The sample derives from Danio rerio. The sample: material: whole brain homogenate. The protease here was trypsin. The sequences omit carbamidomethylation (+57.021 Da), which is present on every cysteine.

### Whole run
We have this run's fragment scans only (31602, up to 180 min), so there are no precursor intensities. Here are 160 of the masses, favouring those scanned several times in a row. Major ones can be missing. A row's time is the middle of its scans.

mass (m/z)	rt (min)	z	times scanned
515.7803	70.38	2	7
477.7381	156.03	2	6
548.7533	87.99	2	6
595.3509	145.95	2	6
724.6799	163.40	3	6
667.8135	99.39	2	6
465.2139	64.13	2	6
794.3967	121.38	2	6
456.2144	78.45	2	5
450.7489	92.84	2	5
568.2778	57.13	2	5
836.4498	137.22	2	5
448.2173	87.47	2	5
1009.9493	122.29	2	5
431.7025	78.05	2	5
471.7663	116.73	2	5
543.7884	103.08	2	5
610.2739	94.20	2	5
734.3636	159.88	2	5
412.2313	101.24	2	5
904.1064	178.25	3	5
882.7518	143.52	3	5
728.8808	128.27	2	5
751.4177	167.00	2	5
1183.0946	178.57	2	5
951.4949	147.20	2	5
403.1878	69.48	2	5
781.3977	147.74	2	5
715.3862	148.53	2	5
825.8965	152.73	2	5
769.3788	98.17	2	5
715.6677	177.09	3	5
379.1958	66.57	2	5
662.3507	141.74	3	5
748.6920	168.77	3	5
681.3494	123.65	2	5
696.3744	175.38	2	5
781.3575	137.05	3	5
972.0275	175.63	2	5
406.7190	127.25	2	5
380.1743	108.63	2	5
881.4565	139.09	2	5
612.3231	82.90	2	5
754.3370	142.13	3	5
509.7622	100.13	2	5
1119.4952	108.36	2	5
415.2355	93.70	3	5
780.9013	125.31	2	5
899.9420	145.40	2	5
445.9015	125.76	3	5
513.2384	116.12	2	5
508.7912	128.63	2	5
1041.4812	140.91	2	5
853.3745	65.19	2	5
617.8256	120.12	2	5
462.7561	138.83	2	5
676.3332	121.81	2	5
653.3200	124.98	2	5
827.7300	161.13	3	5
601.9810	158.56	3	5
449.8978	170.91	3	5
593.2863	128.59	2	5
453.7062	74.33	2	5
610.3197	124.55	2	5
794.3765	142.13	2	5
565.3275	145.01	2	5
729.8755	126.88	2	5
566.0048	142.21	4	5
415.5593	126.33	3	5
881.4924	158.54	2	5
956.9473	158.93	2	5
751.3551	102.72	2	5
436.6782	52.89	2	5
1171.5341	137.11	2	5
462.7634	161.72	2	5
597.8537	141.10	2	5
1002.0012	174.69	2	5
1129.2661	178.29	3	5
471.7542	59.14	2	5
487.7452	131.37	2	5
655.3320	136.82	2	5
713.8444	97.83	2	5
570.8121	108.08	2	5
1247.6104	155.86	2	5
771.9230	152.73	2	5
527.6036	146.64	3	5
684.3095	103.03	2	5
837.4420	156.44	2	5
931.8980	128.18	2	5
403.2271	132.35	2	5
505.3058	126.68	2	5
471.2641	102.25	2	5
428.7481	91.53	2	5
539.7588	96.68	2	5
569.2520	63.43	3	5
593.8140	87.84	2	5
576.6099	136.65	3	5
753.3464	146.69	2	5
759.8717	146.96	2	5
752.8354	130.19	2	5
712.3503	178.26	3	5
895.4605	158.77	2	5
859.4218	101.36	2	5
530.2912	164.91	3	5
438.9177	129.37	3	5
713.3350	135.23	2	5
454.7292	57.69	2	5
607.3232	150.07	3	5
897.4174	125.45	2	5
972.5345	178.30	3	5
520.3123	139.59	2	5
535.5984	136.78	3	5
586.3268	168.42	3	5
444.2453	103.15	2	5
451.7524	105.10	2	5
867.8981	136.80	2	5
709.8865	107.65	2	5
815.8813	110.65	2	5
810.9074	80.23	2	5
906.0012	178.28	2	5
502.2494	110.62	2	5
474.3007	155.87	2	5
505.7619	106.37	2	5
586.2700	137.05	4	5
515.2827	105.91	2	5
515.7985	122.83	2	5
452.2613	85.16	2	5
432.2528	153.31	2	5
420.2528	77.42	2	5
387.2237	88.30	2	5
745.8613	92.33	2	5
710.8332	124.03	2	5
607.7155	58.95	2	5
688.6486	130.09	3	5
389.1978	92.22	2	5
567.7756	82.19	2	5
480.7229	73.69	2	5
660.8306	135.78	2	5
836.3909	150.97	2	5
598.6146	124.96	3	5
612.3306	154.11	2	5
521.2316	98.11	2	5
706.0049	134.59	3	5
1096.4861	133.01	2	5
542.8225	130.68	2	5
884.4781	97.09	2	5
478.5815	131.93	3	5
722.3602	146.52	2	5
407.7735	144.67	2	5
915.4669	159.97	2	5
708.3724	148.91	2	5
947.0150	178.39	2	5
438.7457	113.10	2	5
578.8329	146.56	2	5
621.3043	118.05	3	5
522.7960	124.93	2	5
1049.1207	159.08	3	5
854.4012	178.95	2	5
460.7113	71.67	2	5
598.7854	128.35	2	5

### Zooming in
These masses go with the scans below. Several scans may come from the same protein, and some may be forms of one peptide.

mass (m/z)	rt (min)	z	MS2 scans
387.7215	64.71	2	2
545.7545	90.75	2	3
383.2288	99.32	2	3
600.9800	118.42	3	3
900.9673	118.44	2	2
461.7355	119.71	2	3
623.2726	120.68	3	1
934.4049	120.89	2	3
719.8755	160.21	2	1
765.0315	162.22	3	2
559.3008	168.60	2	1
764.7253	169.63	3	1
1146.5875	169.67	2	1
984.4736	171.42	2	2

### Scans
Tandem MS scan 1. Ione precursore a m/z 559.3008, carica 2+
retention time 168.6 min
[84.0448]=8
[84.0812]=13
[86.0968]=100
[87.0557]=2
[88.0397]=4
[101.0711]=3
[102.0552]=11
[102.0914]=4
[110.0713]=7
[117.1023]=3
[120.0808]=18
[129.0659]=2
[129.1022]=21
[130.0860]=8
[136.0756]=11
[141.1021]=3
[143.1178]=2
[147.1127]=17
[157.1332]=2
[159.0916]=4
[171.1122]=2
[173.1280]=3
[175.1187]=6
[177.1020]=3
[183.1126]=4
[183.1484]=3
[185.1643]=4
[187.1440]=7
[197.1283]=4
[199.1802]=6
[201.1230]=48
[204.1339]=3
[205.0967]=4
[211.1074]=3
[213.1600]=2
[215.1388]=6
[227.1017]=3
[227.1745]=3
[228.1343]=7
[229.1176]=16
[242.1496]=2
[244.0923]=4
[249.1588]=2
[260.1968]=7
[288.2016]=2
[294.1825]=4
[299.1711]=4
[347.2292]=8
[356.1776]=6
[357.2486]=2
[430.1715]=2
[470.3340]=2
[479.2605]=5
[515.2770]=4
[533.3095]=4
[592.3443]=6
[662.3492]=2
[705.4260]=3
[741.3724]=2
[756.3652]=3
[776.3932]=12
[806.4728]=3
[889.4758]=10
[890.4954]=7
Ion assignments:
- 147.1127: y1+ +K
- 260.1968: y2+ +L
- 347.2292: y3+ +S
- 533.3095: y4+ +W
- 662.3492: y5+ +E
- 776.3932: y6+ +N
- 889.4758: y7+ +I
- 229.1176: b2+ +DL
- 129.1022: y1-H2O+
- 130.0860: y1-NH3+
- 211.1074: b2-H2O+
- 88.0397: a1+
- 201.1230: a2+
- 199.1802: internal LI-CO
- 227.1745: internal LI
- 228.1343: internal IN
- 244.0923: internal NE
- 430.1715: internal NEW
- 84.0448: immonium E-H2O
- 84.0812: immonium K-NH3
- 86.0968: immonium L/I
- 87.0557: immonium N
- 102.0552: immonium E
- 159.0916: immonium W
Suggested sequence: DLINEWSLK (prob. 99%)
From: Charged multivesicular body protein 3 (chmp3, Q6NY88)
Another precursor seems to contribute: LKGTDPEETILNAFK/3 at m/z 559.30, with y2+ 294.1825, y4+ 479.2605, y5+ 592.3443, y6+ 705.4260, b7+ 741.3724, y7+ 806.4728

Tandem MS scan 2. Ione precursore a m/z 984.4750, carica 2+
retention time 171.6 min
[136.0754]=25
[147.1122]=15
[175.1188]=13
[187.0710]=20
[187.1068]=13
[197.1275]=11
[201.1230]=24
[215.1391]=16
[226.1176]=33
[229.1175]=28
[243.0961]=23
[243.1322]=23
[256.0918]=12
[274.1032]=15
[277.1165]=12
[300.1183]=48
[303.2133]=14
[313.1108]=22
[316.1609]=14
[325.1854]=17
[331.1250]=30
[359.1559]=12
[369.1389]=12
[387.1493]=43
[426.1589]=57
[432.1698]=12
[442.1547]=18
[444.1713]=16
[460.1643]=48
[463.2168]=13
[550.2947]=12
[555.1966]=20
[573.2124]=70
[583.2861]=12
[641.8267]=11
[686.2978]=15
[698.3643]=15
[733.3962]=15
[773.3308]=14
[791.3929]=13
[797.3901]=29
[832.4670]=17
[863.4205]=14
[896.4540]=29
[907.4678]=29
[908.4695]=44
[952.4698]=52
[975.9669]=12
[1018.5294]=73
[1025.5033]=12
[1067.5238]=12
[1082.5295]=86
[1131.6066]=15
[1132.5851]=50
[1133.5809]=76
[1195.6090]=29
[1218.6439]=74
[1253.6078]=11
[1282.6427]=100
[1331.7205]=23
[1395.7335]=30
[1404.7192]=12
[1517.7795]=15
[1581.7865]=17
Ion assignments:
- 147.1122: y1+ +K
- 303.2133: y2+ +R
- 797.3901: y6+
- 896.4540: y7+ +V
- 1025.5033: y8+ +E
- 1082.5295: y9+ +G
- 1195.6090: y10+ +L
- 1282.6427: y11+ +S
- 641.8267: y11++
- 1395.7335: y12+ +I
- 698.3643: y12++
- 1581.7865: y14+ +GE
- 791.3929: y14++
- 863.4205: y16++ +GS
- 243.0961: b2+ +[Acetyl]-AE
- 300.1183: b3+ +G
- 387.1493: b4+ +S
- 444.1713: b5+ +G
- 573.2124: b6+ +E
- 686.2978: b7+ +I
- 773.3308: b8+ +S
- 733.3962: y6-CH4SO+
- 832.4670: y7-CH4SO+
- 1018.5294: y9-CH4SO+
- 1131.6066: y10-CH4SO+
- 1218.6439: y11-CH4SO+
- 1331.7205: y12-CH4SO+
- 1517.7795: y14-CH4SO+
- 369.1389: b4-H2O+
- 426.1589: b5-H2O+
- 555.1966: b6-H2O+
- 359.1559: a4+
- 952.4698: precursor-CH4SO++
- 975.9669: precursor-NH3++
- 187.0710: internal EG
- 201.1230: internal IS
- 215.1391: internal EI-CO
- 229.1175: internal EV
- 243.1322: internal EI
- 256.0918: internal EGS-H2O
- 274.1032: internal EGS
- 331.1250: internal EGSG
Suggested sequence: [Acetyl]-AEGSGEISLGEVEM[Oxidation]AFRK (prob. 99%)
From: Tubulin polymerization-promoting protein family member 2 (tppp2, E7FA56)

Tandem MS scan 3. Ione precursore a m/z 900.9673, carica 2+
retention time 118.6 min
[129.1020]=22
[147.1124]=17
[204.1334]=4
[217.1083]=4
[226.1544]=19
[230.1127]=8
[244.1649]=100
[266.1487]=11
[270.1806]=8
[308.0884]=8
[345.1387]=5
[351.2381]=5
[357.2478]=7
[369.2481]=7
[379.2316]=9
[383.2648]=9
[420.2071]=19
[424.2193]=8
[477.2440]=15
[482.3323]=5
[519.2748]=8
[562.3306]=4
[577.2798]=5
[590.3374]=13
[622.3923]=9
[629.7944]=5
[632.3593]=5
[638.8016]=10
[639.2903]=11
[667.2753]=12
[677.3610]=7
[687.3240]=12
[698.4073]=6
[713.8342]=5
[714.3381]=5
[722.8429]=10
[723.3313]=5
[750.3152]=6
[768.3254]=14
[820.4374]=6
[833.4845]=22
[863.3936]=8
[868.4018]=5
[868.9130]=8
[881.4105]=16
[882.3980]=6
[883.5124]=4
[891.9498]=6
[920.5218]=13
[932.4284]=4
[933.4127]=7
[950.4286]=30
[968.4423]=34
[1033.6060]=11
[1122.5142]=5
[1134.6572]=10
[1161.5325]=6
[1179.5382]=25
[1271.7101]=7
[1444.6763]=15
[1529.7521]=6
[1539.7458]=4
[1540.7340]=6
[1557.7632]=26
Ion assignments:
- 147.1124: y1+ +K
- 244.1649: y2+ +P
- 357.2478: y3+ +I
- 622.3923: y6+ +PPA
- 833.4845: y9+ +PGG
- 920.5218: y10+ +S
- 1033.6060: y11+ +L
- 1134.6572: y12+ +T
- 1271.7101: y13+ +H
- 230.1127: b2+ +TQ
- 345.1387: b3+ +D
- 667.2753: b6+ +ANH
- 768.3254: b7+ +T
- 881.4105: b8+ +L
- 968.4423: b9+ +S
- 1122.5142: b11+ +PG
- 1179.5382: b12+ +G
- 638.8016: b13++ +P
- 687.3240: b14++ +P
- 1444.6763: b15+ +A
- 722.8429: b15++
- 1557.7632: b16+ +I
- 129.1020: y1-H2O+
- 226.1544: y2-H2O+
- 750.3152: b7-H2O+
- 863.3936: b8-H2O+
- 950.4286: b9-H2O+
- 1161.5325: b12-H2O+
- 629.7944: b13-H2O++
- 713.8342: b15-H2O++
- 1539.7458: b16-H2O+
- 1540.7340: b16-NH3+
- 891.9498: precursor-H2O++
- 266.1487: internal PPA
- 379.2316: internal PPAI
- 477.2440: internal PGGPPA
- 714.3381: b15-H2O++ M+1
Suggested sequence: TQDANHTLSPGGPPAIPK (prob. 99%)
From: Myc box-dependent-interacting protein 1 (bin1a, A0A8M3B2G2)

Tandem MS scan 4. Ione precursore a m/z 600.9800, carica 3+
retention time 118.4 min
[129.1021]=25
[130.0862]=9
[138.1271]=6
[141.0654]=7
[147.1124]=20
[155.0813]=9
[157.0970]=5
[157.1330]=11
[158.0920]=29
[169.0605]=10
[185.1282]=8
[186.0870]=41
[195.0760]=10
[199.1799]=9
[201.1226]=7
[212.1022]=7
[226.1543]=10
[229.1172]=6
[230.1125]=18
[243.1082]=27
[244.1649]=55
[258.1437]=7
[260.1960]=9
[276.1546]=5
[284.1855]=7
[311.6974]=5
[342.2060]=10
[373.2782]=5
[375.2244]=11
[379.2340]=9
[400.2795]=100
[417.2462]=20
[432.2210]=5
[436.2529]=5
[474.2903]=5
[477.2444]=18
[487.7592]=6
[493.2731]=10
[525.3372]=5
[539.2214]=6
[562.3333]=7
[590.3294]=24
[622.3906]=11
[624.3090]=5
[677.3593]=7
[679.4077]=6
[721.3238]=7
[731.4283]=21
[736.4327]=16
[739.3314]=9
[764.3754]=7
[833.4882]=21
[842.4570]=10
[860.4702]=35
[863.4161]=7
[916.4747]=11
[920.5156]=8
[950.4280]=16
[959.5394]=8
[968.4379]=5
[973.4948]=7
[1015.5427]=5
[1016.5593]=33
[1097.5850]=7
Same neutral mass as scan 3, at another charge and at about the same time. The peaks in common include scan 3's b2+, b9+, y1+, y2+, y6+, y9+ and y10+.
Ion assignments:
- 147.1124: y1+ +K
- 244.1649: y2+ +P
- 525.3372: y5+ +PAI
- 622.3906: y6+ +P
- 311.6974: y6++
- 679.4077: y7+ +G
- 736.4327: y8+ +G
- 833.4882: y9+ +P
- 417.2462: y9++
- 920.5156: y10+ +S
- 230.1125: b2+ +TQ
- 968.4379: b9+
- 129.1021: y1-H2O+
- 130.0862: y1-NH3+
- 226.1543: y2-H2O+
- 212.1022: b2-H2O+
- 950.4280: b9-H2O+
- 379.2340: internal PPAI
- 477.2444: internal PGGPPA
Suggested sequence: TQDANHTLSPGGPPAIPK (prob. 99%)
From: Myc box-dependent-interacting protein 1 (bin1a, A0A8M3B2G2)
Another precursor seems to contribute: NAGVEGSLVVEK/2 at m/z 601.32, with b2+ 186.0870, b3+ 243.1082, y2+ 276.1546, y3+ 375.2244, y4+ 474.2903, y7+ 731.4283, y8+ 860.4702, y9+ 959.5394, y10+ 1016.5593

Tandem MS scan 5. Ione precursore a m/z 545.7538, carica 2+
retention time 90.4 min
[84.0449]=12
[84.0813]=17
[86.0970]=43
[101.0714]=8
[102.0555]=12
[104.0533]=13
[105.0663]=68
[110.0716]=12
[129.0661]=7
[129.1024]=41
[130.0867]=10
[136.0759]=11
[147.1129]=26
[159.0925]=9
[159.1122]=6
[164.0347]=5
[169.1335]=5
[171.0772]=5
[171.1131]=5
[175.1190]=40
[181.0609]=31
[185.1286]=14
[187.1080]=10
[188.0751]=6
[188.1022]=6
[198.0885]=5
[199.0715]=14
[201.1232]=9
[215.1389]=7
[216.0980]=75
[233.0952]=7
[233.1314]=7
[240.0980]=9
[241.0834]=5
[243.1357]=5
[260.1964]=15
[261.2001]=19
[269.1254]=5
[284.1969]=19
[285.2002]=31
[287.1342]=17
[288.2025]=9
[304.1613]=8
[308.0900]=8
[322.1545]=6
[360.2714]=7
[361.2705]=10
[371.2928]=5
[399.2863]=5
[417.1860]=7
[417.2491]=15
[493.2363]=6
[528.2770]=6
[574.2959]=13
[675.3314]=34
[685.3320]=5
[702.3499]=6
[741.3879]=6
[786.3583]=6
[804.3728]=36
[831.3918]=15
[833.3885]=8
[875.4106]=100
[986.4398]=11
Ion assignments:
- 175.1190: y1+ +R
- 304.1613: y2+ +E
- 417.2491: y3+ +L
- 675.3314: y5+ +EE
- 804.3728: y6+ +E
- 875.4106: y7+ +A
- 216.0980: b2+ +SQ
- 287.1342: b3+ +A
- 528.2770: y4-H2O+
- 786.3583: y6-H2O+
- 986.4398: y8-NH3+
- 493.2363: y8-H2O++
- 198.0885: b2-H2O+
- 199.0715: b2-NH3+
- 269.1254: b3-H2O+
- 188.1022: a2+
- 215.1389: internal EL-CO
- 243.1357: internal EL
- 84.0449: immonium E-H2O
- 86.0970: immonium L/I
- 101.0714: immonium Q
- 102.0555: immonium E
Suggested sequence: SQAEEELER (prob. 99%)
From: Myc box-dependent-interacting protein 1 (bin1a, A0A8M3B2G2)

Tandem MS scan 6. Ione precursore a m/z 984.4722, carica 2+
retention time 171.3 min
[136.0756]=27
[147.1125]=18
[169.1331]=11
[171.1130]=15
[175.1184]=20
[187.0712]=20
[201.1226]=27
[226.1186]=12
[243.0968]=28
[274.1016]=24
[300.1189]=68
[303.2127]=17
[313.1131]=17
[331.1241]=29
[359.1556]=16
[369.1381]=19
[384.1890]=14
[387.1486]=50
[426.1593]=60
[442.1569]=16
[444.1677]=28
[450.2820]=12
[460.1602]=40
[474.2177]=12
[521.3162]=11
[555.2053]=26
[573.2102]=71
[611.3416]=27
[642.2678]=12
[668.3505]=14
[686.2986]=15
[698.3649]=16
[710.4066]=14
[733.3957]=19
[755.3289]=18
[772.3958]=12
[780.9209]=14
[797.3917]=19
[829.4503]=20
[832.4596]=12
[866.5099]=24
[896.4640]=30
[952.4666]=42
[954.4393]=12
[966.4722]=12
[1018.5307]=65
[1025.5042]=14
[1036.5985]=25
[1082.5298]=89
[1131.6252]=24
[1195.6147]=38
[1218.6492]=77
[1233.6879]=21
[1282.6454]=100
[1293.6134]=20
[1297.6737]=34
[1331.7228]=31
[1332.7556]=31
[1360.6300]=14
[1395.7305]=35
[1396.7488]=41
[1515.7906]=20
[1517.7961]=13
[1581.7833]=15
The same precursor as scan 2 and at about the same time. The peaks in common include that scan's y7+, y8+, y9+, y10+, y11+, y12+, y12++ and y14+.
Ion assignments:
- 147.1125: y1+ +K
- 303.2127: y2+ +R
- 450.2820: y3+ +F
- 521.3162: y4+ +A
- 668.3505: y5+ +M[Oxidation]
- 797.3917: y6+ +E
- 896.4640: y7+ +V
- 1025.5042: y8+ +E
- 1082.5298: y9+ +G
- 1195.6147: y10+ +L
- 1282.6454: y11+ +S
- 1395.7305: y12+ +I
- 698.3649: y12++
- 1581.7833: y14+ +GE
- 243.0968: b2+ +[Acetyl]-AE
- 300.1189: b3+ +G
- 387.1486: b4+ +S
- 444.1677: b5+ +G
- 573.2102: b6+ +E
- 686.2986: b7+ +I
- 733.3957: y6-CH4SO+
- 832.4596: y7-CH4SO+
- 1018.5307: y9-CH4SO+
- 1218.6492: y11-CH4SO+
- 1331.7228: y12-CH4SO+
- 1517.7961: y14-CH4SO+
- 369.1381: b4-H2O+
- 426.1593: b5-H2O+
- 555.2053: b6-H2O+
- 755.3289: b8-H2O+
- 359.1556: a4+
- 952.4666: precursor-CH4SO++
- 171.1130: internal LG
- 187.0712: internal EG
- 201.1226: internal IS
- 274.1016: internal EGS
- 331.1241: internal EGSG
Suggested sequence: [Acetyl]-AEGSGEISLGEVEM[Oxidation]AFRK (prob. 99%)
From: Tubulin polymerization-promoting protein family member 2 (tppp2, E7FA56)

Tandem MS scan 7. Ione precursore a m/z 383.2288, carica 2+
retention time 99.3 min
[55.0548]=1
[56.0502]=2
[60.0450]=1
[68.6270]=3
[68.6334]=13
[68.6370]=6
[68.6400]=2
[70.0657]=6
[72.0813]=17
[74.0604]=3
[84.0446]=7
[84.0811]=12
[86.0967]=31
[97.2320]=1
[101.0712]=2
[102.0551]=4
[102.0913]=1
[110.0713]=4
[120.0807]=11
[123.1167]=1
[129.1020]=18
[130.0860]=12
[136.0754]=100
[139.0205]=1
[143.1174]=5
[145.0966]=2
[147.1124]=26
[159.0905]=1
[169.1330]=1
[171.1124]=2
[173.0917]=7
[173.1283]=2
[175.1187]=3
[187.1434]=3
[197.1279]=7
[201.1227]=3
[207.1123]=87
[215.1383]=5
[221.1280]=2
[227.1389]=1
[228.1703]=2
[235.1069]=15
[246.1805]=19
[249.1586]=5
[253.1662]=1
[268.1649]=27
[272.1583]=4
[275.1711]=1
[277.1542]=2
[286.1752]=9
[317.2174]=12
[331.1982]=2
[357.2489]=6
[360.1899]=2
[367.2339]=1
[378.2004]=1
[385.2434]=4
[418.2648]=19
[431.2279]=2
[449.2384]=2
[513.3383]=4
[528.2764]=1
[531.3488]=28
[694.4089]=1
Ion assignments:
- 147.1124: y1+ +K
- 246.1805: y2+ +V
- 317.2174: y3+ +A
- 418.2648: y4+ +T
- 531.3488: y5+ +L
- 694.4089: y6+ +Y
- 235.1069: b2+ +AY
- 449.2384: b4+ +LT
- 129.1020: y1-H2O+
- 130.0860: y1-NH3+
- 228.1703: y2-H2O+
- 201.1227: y4-NH3++
- 513.3383: y5-H2O+
- 431.2279: b4-H2O+
- 207.1123: a2+
- 143.1174: internal AV-CO
- 145.0966: internal TA-CO
- 171.1124: internal AV
- 173.0917: internal TA
- 187.1434: internal LT-CO
- 197.1279: internal LT-H2O
- 215.1383: internal LT
- 249.1586: internal YL-CO
- 268.1649: internal LTA-H2O
- 272.1583: internal TAV
- 277.1542: internal YL
- 286.1752: internal LTA
- 360.1899: internal YLT-H2O
- 378.2004: internal YLT
- 385.2434: internal LTAV
- 72.0813: immonium V
- 74.0604: immonium T
- 84.0811: immonium K-NH3
- 86.0967: immonium L/I
- 136.0754: immonium Y
Suggested sequence: AYLTAVK (prob. 99%)
From: Myc box-dependent-interacting protein 1 (bin1a, A0A8M3B2G2)

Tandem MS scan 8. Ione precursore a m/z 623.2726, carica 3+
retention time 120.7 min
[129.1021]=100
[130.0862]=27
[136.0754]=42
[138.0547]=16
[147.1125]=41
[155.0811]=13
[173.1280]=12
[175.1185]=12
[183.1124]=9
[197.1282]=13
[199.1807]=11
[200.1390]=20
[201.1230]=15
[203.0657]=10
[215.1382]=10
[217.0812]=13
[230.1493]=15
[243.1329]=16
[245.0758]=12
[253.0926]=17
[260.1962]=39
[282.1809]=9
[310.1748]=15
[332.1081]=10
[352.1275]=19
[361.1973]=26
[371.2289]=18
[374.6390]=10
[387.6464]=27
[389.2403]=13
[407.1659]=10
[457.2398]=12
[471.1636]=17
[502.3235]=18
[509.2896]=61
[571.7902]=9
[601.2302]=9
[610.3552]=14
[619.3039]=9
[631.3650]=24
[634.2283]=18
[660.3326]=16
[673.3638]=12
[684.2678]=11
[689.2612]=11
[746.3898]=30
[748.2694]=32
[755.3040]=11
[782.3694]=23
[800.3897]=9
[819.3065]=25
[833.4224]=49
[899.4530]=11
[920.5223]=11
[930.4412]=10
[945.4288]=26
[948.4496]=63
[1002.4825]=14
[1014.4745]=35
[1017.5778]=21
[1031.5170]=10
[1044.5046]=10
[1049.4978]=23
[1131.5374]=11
Ion assignments:
- 147.1125: y1+ +K
- 260.1962: y2+ +L
- 389.2403: y3+ +E
- 502.3235: y4+ +L
- 631.3650: y5+ +E
- 746.3898: y6+ +D
- 833.4224: y7+ +S
- 948.4496: y8+ +D
- 1049.4978: y9+ +T
- 471.1636: b4+
- 634.2283: b5+ +Y
- 748.2694: b6+ +N
- 374.6390: b6++
- 819.3065: b7+ +A
- 129.1021: y1-H2O+
- 130.0862: y1-NH3+
- 371.2289: y3-H2O+
- 930.4412: y8-H2O+
- 155.0811: b2-CH4SO+
- 407.1659: b4-CH4SO+
- 684.2678: b6-CH4SO+
- 755.3040: b7-CH4SO+
- 332.1081: internal SDE
- 136.0754: immonium Y
Suggested sequence: AM[Oxidation]HDYNATDSDELELK (prob. 99%)
From: Myc box-dependent-interacting protein 1 (bin1a, A0A8M3B2G2)

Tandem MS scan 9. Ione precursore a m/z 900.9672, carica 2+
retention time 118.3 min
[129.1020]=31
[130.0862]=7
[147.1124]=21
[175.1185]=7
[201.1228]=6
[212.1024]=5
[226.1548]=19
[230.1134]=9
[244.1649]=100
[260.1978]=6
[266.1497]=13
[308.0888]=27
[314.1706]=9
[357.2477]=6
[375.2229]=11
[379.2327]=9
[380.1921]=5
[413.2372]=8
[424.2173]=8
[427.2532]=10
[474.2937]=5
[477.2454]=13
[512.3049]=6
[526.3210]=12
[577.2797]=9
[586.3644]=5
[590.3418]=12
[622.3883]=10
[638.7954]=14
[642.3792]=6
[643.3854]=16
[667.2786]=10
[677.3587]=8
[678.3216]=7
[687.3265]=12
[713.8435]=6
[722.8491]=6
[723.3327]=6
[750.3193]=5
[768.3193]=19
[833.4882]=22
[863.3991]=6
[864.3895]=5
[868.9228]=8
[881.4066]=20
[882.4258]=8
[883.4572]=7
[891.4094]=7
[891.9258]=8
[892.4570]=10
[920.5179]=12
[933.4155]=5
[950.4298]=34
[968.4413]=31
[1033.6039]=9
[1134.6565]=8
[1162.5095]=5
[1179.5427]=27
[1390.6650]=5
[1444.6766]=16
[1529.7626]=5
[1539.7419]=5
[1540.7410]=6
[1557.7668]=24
The same precursor as scan 3 and at about the same time. The peaks in common include that scan's y1+, y2+, y3+, y6+, y9+, y10+, y11+ and y12+.
Ion assignments:
- 147.1124: y1+ +K
- 244.1649: y2+ +P
- 357.2477: y3+ +I
- 622.3883: y6+ +PPA
- 833.4882: y9+ +PGG
- 920.5179: y10+ +S
- 1033.6039: y11+ +L
- 1134.6565: y12+ +T
- 230.1134: b2+ +TQ
- 667.2786: b6+
- 768.3193: b7+ +T
- 881.4066: b8+ +L
- 968.4413: b9+ +S
- 1179.5427: b12+ +PGG
- 638.7954: b13++ +P
- 687.3265: b14++ +P
- 1444.6766: b15+ +A
- 722.8491: b15++
- 1557.7668: b16+ +I
- 129.1020: y1-H2O+
- 130.0862: y1-NH3+
- 226.1548: y2-H2O+
- 212.1024: b2-H2O+
- 750.3193: b7-H2O+
- 863.3991: b8-H2O+
- 864.3895: b8-NH3+
- 950.4298: b9-H2O+
- 1162.5095: b12-NH3+
- 678.3216: b14-H2O++
- 713.8435: b15-H2O++
- 1539.7419: b16-H2O+
- 1540.7410: b16-NH3+
- 1529.7626: a16+
- 892.4570: precursor-NH3++
- 201.1228: internal LS
- 266.1497: internal PPA
- 379.2327: internal PPAI
- 477.2454: internal PGGPPA
Suggested sequence: TQDANHTLSPGGPPAIPK (prob. 99%)
From: Myc box-dependent-interacting protein 1 (bin1a, A0A8M3B2G2)

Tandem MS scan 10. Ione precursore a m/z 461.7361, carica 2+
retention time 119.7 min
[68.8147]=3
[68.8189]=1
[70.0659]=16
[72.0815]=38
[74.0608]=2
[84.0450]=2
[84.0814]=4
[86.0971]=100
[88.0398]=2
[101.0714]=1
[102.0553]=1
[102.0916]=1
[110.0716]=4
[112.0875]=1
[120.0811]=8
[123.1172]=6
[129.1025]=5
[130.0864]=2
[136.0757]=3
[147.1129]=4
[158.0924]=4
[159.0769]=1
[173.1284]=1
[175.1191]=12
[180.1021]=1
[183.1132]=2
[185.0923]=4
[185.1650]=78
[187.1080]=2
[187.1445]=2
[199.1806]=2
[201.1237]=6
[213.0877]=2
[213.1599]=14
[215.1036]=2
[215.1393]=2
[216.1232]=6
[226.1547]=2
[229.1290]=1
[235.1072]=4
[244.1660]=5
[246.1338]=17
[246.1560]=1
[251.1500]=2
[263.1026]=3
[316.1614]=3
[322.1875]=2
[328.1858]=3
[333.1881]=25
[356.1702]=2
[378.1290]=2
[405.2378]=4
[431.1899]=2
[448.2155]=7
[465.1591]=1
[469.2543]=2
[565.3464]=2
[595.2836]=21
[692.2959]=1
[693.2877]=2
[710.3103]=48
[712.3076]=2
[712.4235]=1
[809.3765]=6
Ion assignments:
- 175.1191: y1+ +R
- 246.1560: y2+ +A
- 333.1881: y3+ +S
- 448.2155: y4+ +D
- 595.2836: y5+ +F
- 710.3103: y6+ +D
- 809.3765: y7+ +V
- 213.1599: b2+ +LV
- 328.1858: b3+ +D
- 158.0924: y1-NH3+
- 229.1290: y2-NH3+
- 316.1614: y3-NH3+
- 431.1899: y4-NH3+
- 692.2959: y6-H2O+
- 693.2877: y6-NH3+
- 185.1650: a2+
- 159.0769: internal SA
- 187.1080: internal VD-CO
- 215.1036: internal VD
- 235.1072: internal DF-CO
- 263.1026: internal DF
- 378.1290: internal DFD
- 465.1591: internal DFDS
- 72.0815: immonium V
- 86.0971: immonium L/I
- 88.0398: immonium D
- 112.0875: immonium R-NH3
- 120.0811: immonium F
Suggested sequence: LVDFDSAR (prob. 99%)
From: Myc box-dependent-interacting protein 1 (bin1a, A0A8M3B2G2)

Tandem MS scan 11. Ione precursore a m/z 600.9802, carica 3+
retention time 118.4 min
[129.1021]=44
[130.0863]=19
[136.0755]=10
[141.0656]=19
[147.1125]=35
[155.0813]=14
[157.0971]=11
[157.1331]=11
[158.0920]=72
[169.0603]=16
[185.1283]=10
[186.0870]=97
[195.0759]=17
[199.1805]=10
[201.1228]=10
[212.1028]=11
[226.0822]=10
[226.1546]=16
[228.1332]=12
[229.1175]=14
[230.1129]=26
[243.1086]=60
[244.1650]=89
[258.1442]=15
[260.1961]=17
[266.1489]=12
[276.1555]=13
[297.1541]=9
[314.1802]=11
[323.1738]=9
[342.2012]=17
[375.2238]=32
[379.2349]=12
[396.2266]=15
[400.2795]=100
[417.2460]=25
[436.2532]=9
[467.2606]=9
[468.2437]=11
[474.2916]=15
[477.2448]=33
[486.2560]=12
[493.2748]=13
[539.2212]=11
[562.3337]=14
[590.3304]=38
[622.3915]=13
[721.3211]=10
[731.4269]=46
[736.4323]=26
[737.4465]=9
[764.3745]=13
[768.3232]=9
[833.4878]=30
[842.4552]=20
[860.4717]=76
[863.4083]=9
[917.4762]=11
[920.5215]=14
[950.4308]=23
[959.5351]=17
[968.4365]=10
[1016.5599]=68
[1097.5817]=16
The same precursor as scan 4 and at about the same time. The peaks in common include scan 4's b9+, y1+, y2+, y6+, y8+, y9+, y9++ and y10+.
Ion assignments:
- 147.1125: y1+ +K
- 244.1650: y2+ +P
- 622.3915: y6+
- 736.4323: y8+ +GG
- 833.4878: y9+ +P
- 417.2460: y9++
- 920.5215: y10+ +S
- 230.1129: b2+ +TQ
- 768.3232: b7+
- 968.4365: b9+ +LS
- 129.1021: y1-H2O+
- 130.0863: y1-NH3+
- 226.1546: y2-H2O+
- 212.1028: b2-H2O+
- 950.4308: b9-H2O+
- 266.1489: internal PPA
- 379.2349: internal PPAI
- 477.2448: internal PGGPPA
Suggested sequence: TQDANHTLSPGGPPAIPK (prob. 90%)
From: Myc box-dependent-interacting protein 1 (bin1a, A0A8M3B2G2)
Another precursor seems to contribute: NAGVEGSLVVEK/2 at m/z 601.32, with b2+ 186.0870, b3+ 243.1086, y2+ 276.1555, y3+ 375.2238, y4+ 474.2916, y7+ 731.4269, y8+ 860.4717, y9+ 959.5351, y10+ 1016.5599

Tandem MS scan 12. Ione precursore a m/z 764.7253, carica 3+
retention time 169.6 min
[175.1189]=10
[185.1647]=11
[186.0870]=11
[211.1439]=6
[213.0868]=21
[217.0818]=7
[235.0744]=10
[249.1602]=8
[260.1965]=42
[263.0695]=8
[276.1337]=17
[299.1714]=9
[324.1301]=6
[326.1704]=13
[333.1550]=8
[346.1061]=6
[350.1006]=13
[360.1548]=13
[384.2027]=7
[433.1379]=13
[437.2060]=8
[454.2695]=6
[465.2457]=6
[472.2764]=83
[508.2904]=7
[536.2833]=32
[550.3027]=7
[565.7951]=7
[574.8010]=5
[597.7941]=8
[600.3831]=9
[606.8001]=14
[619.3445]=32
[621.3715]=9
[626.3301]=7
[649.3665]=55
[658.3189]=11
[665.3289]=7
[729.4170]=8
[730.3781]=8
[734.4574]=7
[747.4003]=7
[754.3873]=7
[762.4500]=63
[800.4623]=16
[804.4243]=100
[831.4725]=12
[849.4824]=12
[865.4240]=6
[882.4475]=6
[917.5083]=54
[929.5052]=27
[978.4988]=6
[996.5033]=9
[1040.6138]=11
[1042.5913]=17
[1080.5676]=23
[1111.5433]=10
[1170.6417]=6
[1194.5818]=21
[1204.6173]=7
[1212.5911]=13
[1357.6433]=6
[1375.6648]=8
Ion assignments:
- 260.1965: y2+ +IK
- 472.2764: y4+ +PD
- 619.3445: y5+ +F
- 747.4003: y6+ +Q
- 804.4243: y7+ +G
- 917.5083: y8+ +L
- 1080.5676: y9+ +Y
- 465.2457: b4+
- 536.2833: b5+ +A
- 649.3665: b6+ +L
- 762.4500: b7+ +I
- 849.4824: b8+ +S
- 1111.5433: b10+ +M[Oxidation]D
- 1212.5911: b11+ +T
- 606.8001: b11++
- 1375.6648: b12+ +Y
- 454.2695: y4-H2O+
- 730.3781: y6-NH3+
- 831.4725: b8-H2O+
- 978.4988: b9-H2O+
- 1194.5818: b11-H2O+
- 597.7941: b11-H2O++
- 1357.6433: b12-H2O+
- 185.1647: a2+
- 508.2904: a5+
- 621.3715: a6+
- 734.4574: a7+
- 186.0870: internal GQ
- 213.0868: internal PD
- 217.0818: internal DT
- 235.0744: internal SM[Oxidation]
- 263.0695: internal M[Oxidation]D
- 276.1337: internal QF
- 299.1714: internal LGQ
- 324.1301: internal DHA
- 326.1704: internal PDI
- 333.1550: internal GQF
- 350.1006: internal SM[Oxidation]D
- 360.1548: internal FPD
Suggested sequence: LVDHALISM[Oxidation]DTYLGQFPDIK (prob. 99%)
From: Myc box-dependent-interacting protein 1 (bin1a, A0A8M3B2G2)

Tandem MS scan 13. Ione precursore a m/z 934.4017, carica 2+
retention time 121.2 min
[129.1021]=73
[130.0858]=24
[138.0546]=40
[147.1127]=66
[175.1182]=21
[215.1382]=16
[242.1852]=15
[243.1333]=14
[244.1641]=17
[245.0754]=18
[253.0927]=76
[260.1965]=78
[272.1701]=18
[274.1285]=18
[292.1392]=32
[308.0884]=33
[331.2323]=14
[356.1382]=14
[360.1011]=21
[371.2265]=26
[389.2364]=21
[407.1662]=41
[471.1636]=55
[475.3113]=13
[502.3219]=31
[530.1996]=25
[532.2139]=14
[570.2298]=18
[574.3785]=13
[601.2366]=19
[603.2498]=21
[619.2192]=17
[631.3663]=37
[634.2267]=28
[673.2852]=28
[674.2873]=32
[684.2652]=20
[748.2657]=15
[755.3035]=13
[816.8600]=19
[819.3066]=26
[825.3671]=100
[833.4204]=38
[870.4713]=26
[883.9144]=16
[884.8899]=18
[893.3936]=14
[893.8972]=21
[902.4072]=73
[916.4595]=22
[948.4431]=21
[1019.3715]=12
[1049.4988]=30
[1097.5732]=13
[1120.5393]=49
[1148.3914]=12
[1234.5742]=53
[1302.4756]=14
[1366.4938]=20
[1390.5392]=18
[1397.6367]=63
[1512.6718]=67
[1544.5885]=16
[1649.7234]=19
The same neutral mass as scan 8, in a different charge state. The peaks in common include scan 8's y1+, y2+, y3+, y4+, y5+, y7+, y8+ and y9+.
Ion assignments:
- 147.1127: y1+ +K
- 260.1965: y2+ +L
- 389.2364: y3+ +E
- 502.3219: y4+ +L
- 631.3663: y5+ +E
- 833.4204: y7+ +SD
- 948.4431: y8+ +D
- 1049.4988: y9+ +T
- 1120.5393: y10+ +A
- 1234.5742: y11+ +N
- 1397.6367: y12+ +Y
- 1512.6718: y13+ +D
- 1649.7234: y14+ +H
- 825.3671: y14++
- 356.1382: b3+ +AM[Oxidation]H
- 471.1636: b4+ +D
- 634.2267: b5+ +Y
- 748.2657: b6+ +N
- 819.3066: b7+ +A
- 619.2192: b11++
- 1366.4938: b12+ +E
- 129.1021: y1-H2O+
- 130.0858: y1-NH3+
- 242.1852: y2-H2O+
- 371.2265: y3-H2O+
- 816.8600: y14-NH3++
- 292.1392: b3-CH4SO+
- 407.1662: b4-CH4SO+
- 570.2298: b5-CH4SO+
- 755.3035: b7-CH4SO+
- 1302.4756: b12-CH4SO+
- 902.4072: precursor-CH4SO++
- 215.1382: internal EL-CO
- 243.1333: internal EL
- 245.0754: internal DE
- 253.0927: internal HD
- 530.1996: internal HDYN
Suggested sequence: AM[Oxidation]HDYNATDSDELELK (prob. 99%)
From: Myc box-dependent-interacting protein 1 (bin1a, A0A8M3B2G2)

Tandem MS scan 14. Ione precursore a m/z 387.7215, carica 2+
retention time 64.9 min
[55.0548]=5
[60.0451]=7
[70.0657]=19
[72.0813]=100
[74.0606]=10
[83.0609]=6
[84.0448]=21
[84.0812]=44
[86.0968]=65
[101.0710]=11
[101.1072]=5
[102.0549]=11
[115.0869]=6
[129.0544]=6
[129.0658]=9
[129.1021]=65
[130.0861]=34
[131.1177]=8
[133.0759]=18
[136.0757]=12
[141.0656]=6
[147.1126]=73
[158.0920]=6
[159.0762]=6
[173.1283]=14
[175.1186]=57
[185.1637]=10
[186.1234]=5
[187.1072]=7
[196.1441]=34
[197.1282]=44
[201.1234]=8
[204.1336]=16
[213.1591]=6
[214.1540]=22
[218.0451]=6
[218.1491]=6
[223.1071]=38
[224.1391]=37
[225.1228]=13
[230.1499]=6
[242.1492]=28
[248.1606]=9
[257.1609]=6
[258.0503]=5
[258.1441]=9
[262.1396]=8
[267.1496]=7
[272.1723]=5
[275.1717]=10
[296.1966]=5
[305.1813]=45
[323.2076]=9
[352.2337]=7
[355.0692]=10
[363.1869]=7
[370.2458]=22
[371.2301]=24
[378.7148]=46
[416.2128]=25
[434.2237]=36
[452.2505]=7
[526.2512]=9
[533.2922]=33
Ion assignments:
- 147.1126: y1+ +K
- 248.1606: y2+ +T
- 305.1813: y3+ +G
- 434.2237: y4+ +E
- 533.2922: y5+ +V
- 267.1496: y5++
- 242.1492: b2+ +QL
- 129.1021: y1-H2O+
- 130.0861: y1-NH3+
- 230.1499: y2-H2O+
- 416.2128: y4-H2O+
- 258.1441: y5-H2O++
- 224.1391: b2-H2O+
- 225.1228: b2-NH3+
- 323.2076: b3-H2O+
- 452.2505: b4-H2O+
- 101.0710: a1+
- 214.1540: a2+
- 378.7148: precursor-H2O++
- 141.0656: internal GT-H2O
- 159.0762: internal GT
- 185.1637: internal LV-CO
- 213.1591: internal LV
- 72.0813: immonium V
- 74.0606: immonium T
- 84.0448: immonium E-H2O
- 84.0812: immonium K-NH3
- 86.0968: immonium L/I
- 101.1072: immonium K
- 102.0549: immonium E
Suggested sequence: QLVEGTK (prob. 99%)
From: Myc box-dependent-interacting protein 1 (bin1a, A0A8M3B2G2)

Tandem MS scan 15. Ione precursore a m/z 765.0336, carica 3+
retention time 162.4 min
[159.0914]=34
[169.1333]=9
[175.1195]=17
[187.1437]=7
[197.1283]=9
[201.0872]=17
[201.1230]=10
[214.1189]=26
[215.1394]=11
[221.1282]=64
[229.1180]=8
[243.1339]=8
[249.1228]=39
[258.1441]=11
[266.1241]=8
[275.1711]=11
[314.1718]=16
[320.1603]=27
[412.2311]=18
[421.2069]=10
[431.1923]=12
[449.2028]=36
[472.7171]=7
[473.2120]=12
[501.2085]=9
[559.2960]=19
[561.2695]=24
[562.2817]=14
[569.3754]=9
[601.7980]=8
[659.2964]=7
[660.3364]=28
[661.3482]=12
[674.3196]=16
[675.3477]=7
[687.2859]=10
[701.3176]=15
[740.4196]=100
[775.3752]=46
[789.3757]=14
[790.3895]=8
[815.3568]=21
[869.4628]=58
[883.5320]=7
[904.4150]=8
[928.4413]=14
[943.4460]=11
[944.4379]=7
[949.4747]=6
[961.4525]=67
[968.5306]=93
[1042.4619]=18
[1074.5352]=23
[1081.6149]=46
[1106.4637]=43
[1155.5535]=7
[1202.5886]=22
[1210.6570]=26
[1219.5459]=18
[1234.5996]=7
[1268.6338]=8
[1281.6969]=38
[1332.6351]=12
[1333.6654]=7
Ion assignments:
- 275.1711: y2+ +QK
- 412.2311: y3+ +H
- 559.2960: y4+ +F
- 674.3196: y5+ +D
- 775.3752: y6+ +T
- 961.4525: y7+ +W
- 1074.5352: y8+ +L
- 561.2695: b5+
- 660.3364: b6+ +V
- 789.3757: b7+ +E
- 904.4150: b8+ +D
- 1106.4637: b10+ +SD
- 1219.5459: b11+ +L
- 1332.6351: b12+ +L
- 258.1441: y2-NH3+
- 943.4460: y7-H2O+
- 944.4379: y7-NH3+
- 472.7171: y7-NH3++
- 1042.4619: b10-CH4SO+
- 1155.5535: b11-CH4SO+
- 1268.6338: b12-CH4SO+
- 501.2085: internal TDFH
- 159.0914: immonium W
Suggested sequence: KM[Oxidation]DAVVEDSDLLWTDFHQK (prob. 99%)
From: Myc box-dependent-interacting protein 1 (bin1a, A0A8M3B2G2)
Another precursor seems to contribute: TFAEIVEPFHAIR/2 at m/z 765.41, with y1+ 175.1195, b2+ 249.1228, b3+ 320.1603, b4+ 449.2028, y6+ 740.4196, y7+ 869.4628, y8+ 968.5306, y9+ 1081.6149, y10+ 1210.6570, y11+ 1281.6969

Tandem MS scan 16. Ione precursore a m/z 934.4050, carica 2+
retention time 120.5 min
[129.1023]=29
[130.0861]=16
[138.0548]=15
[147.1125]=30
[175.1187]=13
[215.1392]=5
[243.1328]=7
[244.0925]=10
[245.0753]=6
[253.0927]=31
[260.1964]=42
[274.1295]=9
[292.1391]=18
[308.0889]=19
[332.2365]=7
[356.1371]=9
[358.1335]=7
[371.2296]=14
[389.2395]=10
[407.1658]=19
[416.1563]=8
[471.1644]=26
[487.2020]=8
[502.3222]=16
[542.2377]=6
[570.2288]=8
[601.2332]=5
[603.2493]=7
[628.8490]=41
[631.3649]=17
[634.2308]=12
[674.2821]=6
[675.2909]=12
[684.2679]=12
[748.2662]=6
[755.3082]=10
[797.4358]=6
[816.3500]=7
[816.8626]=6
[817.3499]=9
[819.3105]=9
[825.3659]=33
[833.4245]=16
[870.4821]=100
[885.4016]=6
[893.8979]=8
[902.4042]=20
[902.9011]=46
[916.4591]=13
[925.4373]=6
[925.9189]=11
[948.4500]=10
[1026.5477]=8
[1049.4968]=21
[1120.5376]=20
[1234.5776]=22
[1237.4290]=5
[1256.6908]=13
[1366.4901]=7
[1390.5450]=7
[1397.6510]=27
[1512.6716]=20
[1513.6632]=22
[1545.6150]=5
The same neutral mass as scan 8, at another charge and at about the same time. The peaks in common include that scan's y1+, y2+, y3+, y4+, y5+, y7+, y8+ and y9+.
Ion assignments:
- 147.1125: y1+ +K
- 260.1964: y2+ +L
- 389.2395: y3+ +E
- 502.3222: y4+ +L
- 631.3649: y5+ +E
- 833.4245: y7+ +SD
- 948.4500: y8+ +D
- 1049.4968: y9+ +T
- 1120.5376: y10+ +A
- 1234.5776: y11+ +N
- 1397.6510: y12+ +Y
- 1512.6716: y13+ +D
- 825.3659: y14++ +H
- 356.1371: b3+ +AM[Oxidation]H
- 471.1644: b4+ +D
- 634.2308: b5+ +Y
- 748.2662: b6+ +N
- 819.3105: b7+ +A
- 1237.4290: b11+
- 1366.4901: b12+ +E
- 129.1023: y1-H2O+
- 130.0861: y1-NH3+
- 371.2296: y3-H2O+
- 292.1391: b3-CH4SO+
- 407.1658: b4-CH4SO+
- 570.2288: b5-CH4SO+
- 684.2679: b6-CH4SO+
- 755.3082: b7-CH4SO+
- 902.4042: precursor-CH4SO++
- 215.1392: internal EL-CO
- 243.1328: internal EL
- 245.0753: internal DE
- 253.0927: internal HD
- 416.1563: internal HDY
- 487.2020: internal DELE
- 1513.6632: y13+ M+1
Suggested sequence: AM[Oxidation]HDYNATDSDELELK (prob. 99%)
From: Myc box-dependent-interacting protein 1 (bin1a, A0A8M3B2G2)

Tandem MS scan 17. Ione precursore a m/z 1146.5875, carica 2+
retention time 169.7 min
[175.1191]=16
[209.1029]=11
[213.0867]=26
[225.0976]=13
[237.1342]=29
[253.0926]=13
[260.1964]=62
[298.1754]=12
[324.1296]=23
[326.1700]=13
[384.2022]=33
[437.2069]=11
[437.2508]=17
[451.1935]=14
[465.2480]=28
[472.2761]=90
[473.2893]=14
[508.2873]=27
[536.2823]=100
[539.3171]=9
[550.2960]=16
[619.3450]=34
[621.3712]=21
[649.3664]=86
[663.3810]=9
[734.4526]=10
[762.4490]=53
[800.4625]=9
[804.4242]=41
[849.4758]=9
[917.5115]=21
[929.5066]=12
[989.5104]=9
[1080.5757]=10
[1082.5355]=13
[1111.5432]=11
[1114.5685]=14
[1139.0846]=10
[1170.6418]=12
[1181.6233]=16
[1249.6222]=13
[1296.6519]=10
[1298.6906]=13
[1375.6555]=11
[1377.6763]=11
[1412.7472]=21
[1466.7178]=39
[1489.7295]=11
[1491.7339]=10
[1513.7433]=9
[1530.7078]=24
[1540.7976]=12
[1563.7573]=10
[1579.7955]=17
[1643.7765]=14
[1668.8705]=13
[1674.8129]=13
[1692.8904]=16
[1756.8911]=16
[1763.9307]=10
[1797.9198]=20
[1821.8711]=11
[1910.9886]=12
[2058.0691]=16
The same neutral mass as scan 12, in a different charge state and at about the same time. Recurring here: scan 12's b10+, b12+, y2+, y4+, y5+, y7+, y8+ and y9+.
Ion assignments:
- 260.1964: y2+ +IK
- 472.2761: y4+ +PD
- 619.3450: y5+ +F
- 804.4242: y7+ +GQ
- 917.5115: y8+ +L
- 1080.5757: y9+ +Y
- 1181.6233: y10+ +T
- 1296.6519: y11+ +D
- 1530.7078: y13+ +SM[Oxidation]
- 1643.7765: y14+ +I
- 1756.8911: y15+ +L
- 465.2480: b4+
- 536.2823: b5+ +A
- 649.3664: b6+ +L
- 762.4490: b7+ +I
- 849.4758: b8+ +S
- 1111.5432: b10+ +M[Oxidation]D
- 1375.6555: b12+ +TY
- 1466.7178: y13-CH4SO+
- 1579.7955: y14-CH4SO+
- 1692.8904: y15-CH4SO+
- 1763.9307: y16-CH4SO+
- 437.2508: a4+
- 508.2873: a5+
- 621.3712: a6+
- 734.4526: a7+
- 209.1029: internal HA
- 213.0867: internal PD
- 225.0976: internal DH-CO
- 253.0926: internal DH
- 324.1296: internal DHA
- 326.1700: internal PDI
Suggested sequence: LVDHALISM[Oxidation]DTYLGQFPDIK (prob. 99%)
From: Myc box-dependent-interacting protein 1 (bin1a, A0A8M3B2G2)

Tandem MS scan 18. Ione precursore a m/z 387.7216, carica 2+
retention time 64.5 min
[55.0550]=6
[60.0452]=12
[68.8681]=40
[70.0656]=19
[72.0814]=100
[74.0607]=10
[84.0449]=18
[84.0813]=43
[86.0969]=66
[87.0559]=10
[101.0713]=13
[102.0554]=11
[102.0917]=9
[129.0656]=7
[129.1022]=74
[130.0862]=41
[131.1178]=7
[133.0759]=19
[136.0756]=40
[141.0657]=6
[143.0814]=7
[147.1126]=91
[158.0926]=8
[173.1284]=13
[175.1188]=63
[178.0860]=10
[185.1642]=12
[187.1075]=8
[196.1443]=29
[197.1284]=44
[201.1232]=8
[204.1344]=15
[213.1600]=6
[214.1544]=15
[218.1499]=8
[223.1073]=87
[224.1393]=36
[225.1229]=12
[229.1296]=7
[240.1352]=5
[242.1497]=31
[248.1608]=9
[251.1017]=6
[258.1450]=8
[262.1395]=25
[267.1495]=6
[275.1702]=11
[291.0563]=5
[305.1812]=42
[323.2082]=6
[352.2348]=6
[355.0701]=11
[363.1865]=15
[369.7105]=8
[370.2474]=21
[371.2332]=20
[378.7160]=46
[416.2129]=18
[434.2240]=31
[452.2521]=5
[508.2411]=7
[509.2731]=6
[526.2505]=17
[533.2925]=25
The same precursor as scan 14 and at about the same time. The peaks in common include scan 14's b2+, y1+, y2+, y3+, y4+, y5+ and y5++.
Ion assignments:
- 147.1126: y1+ +K
- 248.1608: y2+ +T
- 305.1812: y3+ +G
- 434.2240: y4+ +E
- 533.2925: y5+ +V
- 267.1495: y5++
- 242.1497: b2+ +QL
- 129.1022: y1-H2O+
- 130.0862: y1-NH3+
- 416.2129: y4-H2O+
- 258.1450: y5-H2O++
- 224.1393: b2-H2O+
- 225.1229: b2-NH3+
- 323.2082: b3-H2O+
- 452.2521: b4-H2O+
- 509.2731: b5-H2O+
- 101.0713: a1+
- 214.1544: a2+
- 378.7160: precursor-H2O++
- 185.1642: internal LV-CO
- 213.1600: internal LV
- 72.0814: immonium V
- 74.0607: immonium T
- 84.0449: immonium E-H2O
- 84.0813: immonium K-NH3
- 86.0969: immonium L/I
- 102.0554: immonium E
Suggested sequence: QLVEGTK (prob. 98%)
From: Myc box-dependent-interacting protein 1 (bin1a, A0A8M3B2G2)

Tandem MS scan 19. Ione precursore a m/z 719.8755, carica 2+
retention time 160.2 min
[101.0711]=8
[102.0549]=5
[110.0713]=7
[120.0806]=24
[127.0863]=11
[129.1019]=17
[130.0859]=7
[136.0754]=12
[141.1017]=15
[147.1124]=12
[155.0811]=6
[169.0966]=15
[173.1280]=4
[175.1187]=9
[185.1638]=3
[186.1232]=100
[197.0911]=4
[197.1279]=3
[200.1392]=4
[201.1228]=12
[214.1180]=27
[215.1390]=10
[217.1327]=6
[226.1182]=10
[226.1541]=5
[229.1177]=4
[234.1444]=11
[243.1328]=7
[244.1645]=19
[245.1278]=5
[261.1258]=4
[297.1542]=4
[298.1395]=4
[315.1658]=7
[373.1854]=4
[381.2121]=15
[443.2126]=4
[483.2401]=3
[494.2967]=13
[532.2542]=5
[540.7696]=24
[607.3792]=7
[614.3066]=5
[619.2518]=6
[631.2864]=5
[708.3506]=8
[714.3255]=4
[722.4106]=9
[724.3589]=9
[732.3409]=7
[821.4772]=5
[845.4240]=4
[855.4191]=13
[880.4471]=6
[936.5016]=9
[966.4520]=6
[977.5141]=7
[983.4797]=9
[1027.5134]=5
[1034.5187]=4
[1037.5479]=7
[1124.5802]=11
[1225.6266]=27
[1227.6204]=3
Ion assignments:
- 147.1124: y1+ +K
- 234.1444: y2+ +S
- 381.2121: y3+ +F
- 494.2967: y4+ +I
- 607.3792: y5+ +I
- 722.4106: y6+ +D
- 821.4772: y7+ +V
- 936.5016: y8+ +D
- 1037.5479: y9+ +T
- 1124.5802: y10+ +S
- 1225.6266: y11+ +T
- 214.1180: b2+ +NV
- 315.1658: b3+ +T
- 129.1019: y1-H2O+
- 130.0859: y1-NH3+
- 197.0911: b2-NH3+
- 297.1542: b3-H2O+
- 298.1395: b3-NH3+
- 186.1232: a2+
- 173.1280: internal VT-CO
- 201.1228: internal VT
- 229.1177: internal DI
- 443.2126: internal DVDI
- 120.0806: immonium F
Suggested sequence: NVTSTDVDIIFSK (prob. 99%)
From: Tubulin polymerization-promoting protein family member 2 (tppp2, E7FA56)

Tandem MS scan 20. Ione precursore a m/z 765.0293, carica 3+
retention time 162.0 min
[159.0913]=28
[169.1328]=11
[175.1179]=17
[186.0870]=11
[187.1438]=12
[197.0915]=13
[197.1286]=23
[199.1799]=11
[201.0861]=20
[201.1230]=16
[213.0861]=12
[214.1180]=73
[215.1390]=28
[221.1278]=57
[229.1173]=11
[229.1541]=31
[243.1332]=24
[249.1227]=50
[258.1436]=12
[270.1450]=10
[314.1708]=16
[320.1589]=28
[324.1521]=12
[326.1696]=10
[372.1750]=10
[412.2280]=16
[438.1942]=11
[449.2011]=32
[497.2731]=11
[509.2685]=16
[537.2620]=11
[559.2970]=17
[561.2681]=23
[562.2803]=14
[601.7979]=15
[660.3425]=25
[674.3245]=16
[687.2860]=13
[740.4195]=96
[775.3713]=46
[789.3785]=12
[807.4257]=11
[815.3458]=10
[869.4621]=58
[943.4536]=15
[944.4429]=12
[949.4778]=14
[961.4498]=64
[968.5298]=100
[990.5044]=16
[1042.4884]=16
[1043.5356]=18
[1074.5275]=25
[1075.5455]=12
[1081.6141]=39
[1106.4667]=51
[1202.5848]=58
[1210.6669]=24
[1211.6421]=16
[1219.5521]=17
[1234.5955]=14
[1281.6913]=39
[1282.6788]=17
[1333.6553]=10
The same precursor as scan 15 and at about the same time. Recurring here: that scan's b10+, b11+, y3+, y4+, y5+, y6+, y7+ and y8+.
Ion assignments:
- 412.2280: y3+ +HQK
- 559.2970: y4+ +F
- 674.3245: y5+ +D
- 775.3713: y6+ +T
- 961.4498: y7+ +W
- 1074.5275: y8+ +L
- 561.2681: b5+
- 660.3425: b6+ +V
- 789.3785: b7+ +E
- 1106.4667: b10+ +DSD
- 1219.5521: b11+ +L
- 258.1436: y2-NH3+
- 497.2731: b5-CH4SO+
- 159.0913: immonium W
Suggested sequence: KM[Oxidation]DAVVEDSDLLWTDFHQK (prob. 99%)
From: Myc box-dependent-interacting protein 1 (bin1a, A0A8M3B2G2)
Another precursor seems to contribute: TFAEIVEPFHAIR/2 at m/z 765.41, with y1+ 175.1179, b2+ 249.1227, b3+ 320.1589, b4+ 449.2011, y6+ 740.4195, y7+ 869.4621, y8+ 968.5298, y9+ 1081.6141, y11+ 1281.6913

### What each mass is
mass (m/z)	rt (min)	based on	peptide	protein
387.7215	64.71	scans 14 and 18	QLVEGTK	bin1a
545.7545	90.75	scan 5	SQAEEELER	bin1a
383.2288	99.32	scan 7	AYLTAVK	bin1a
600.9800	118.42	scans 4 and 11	TQDANHTLSPGGPPAIPK	bin1a
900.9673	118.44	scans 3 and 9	TQDANHTLSPGGPPAIPK	bin1a
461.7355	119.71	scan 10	LVDFDSAR	bin1a
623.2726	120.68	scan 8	AM[Oxidation]HDYNATDSDELELK	bin1a
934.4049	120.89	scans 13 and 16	AM[Oxidation]HDYNATDSDELELK	bin1a
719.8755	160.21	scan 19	NVTSTDVDIIFSK	tppp2
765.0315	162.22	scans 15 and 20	KM[Oxidation]DAVVEDSDLLWTDFHQK	bin1a
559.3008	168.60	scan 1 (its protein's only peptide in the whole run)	DLINEWSLK	chmp3 (rests on one peptide)
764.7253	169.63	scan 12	LVDHALISM[Oxidation]DTYLGQFPDIK	bin1a
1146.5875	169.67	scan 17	LVDHALISM[Oxidation]DTYLGQFPDIK	bin1a
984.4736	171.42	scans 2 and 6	[Acetyl]-AEGSGEISLGEVEM[Oxidation]AFRK	tppp2

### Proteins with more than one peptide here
- Scans 2, 6 and 19: 2 peptides of Tubulin polymerization-promoting protein family member 2 (tppp2, E7FA56). These scans cover residues 2-19 and 52-64 of its 181 residues.
- Scans 3, 4, 5, 7, 8, 9, 10, 11, 12, 13, 14, 15, 16, 17, 18 and 20: 8 peptides of Myc box-dependent-interacting protein 1 (bin1a, A0A8M3B2G2). These scans cover residues 55-61, 68-74, 100-138, 148-155, 204-212, 296-313 and 518-533 of its 582 residues.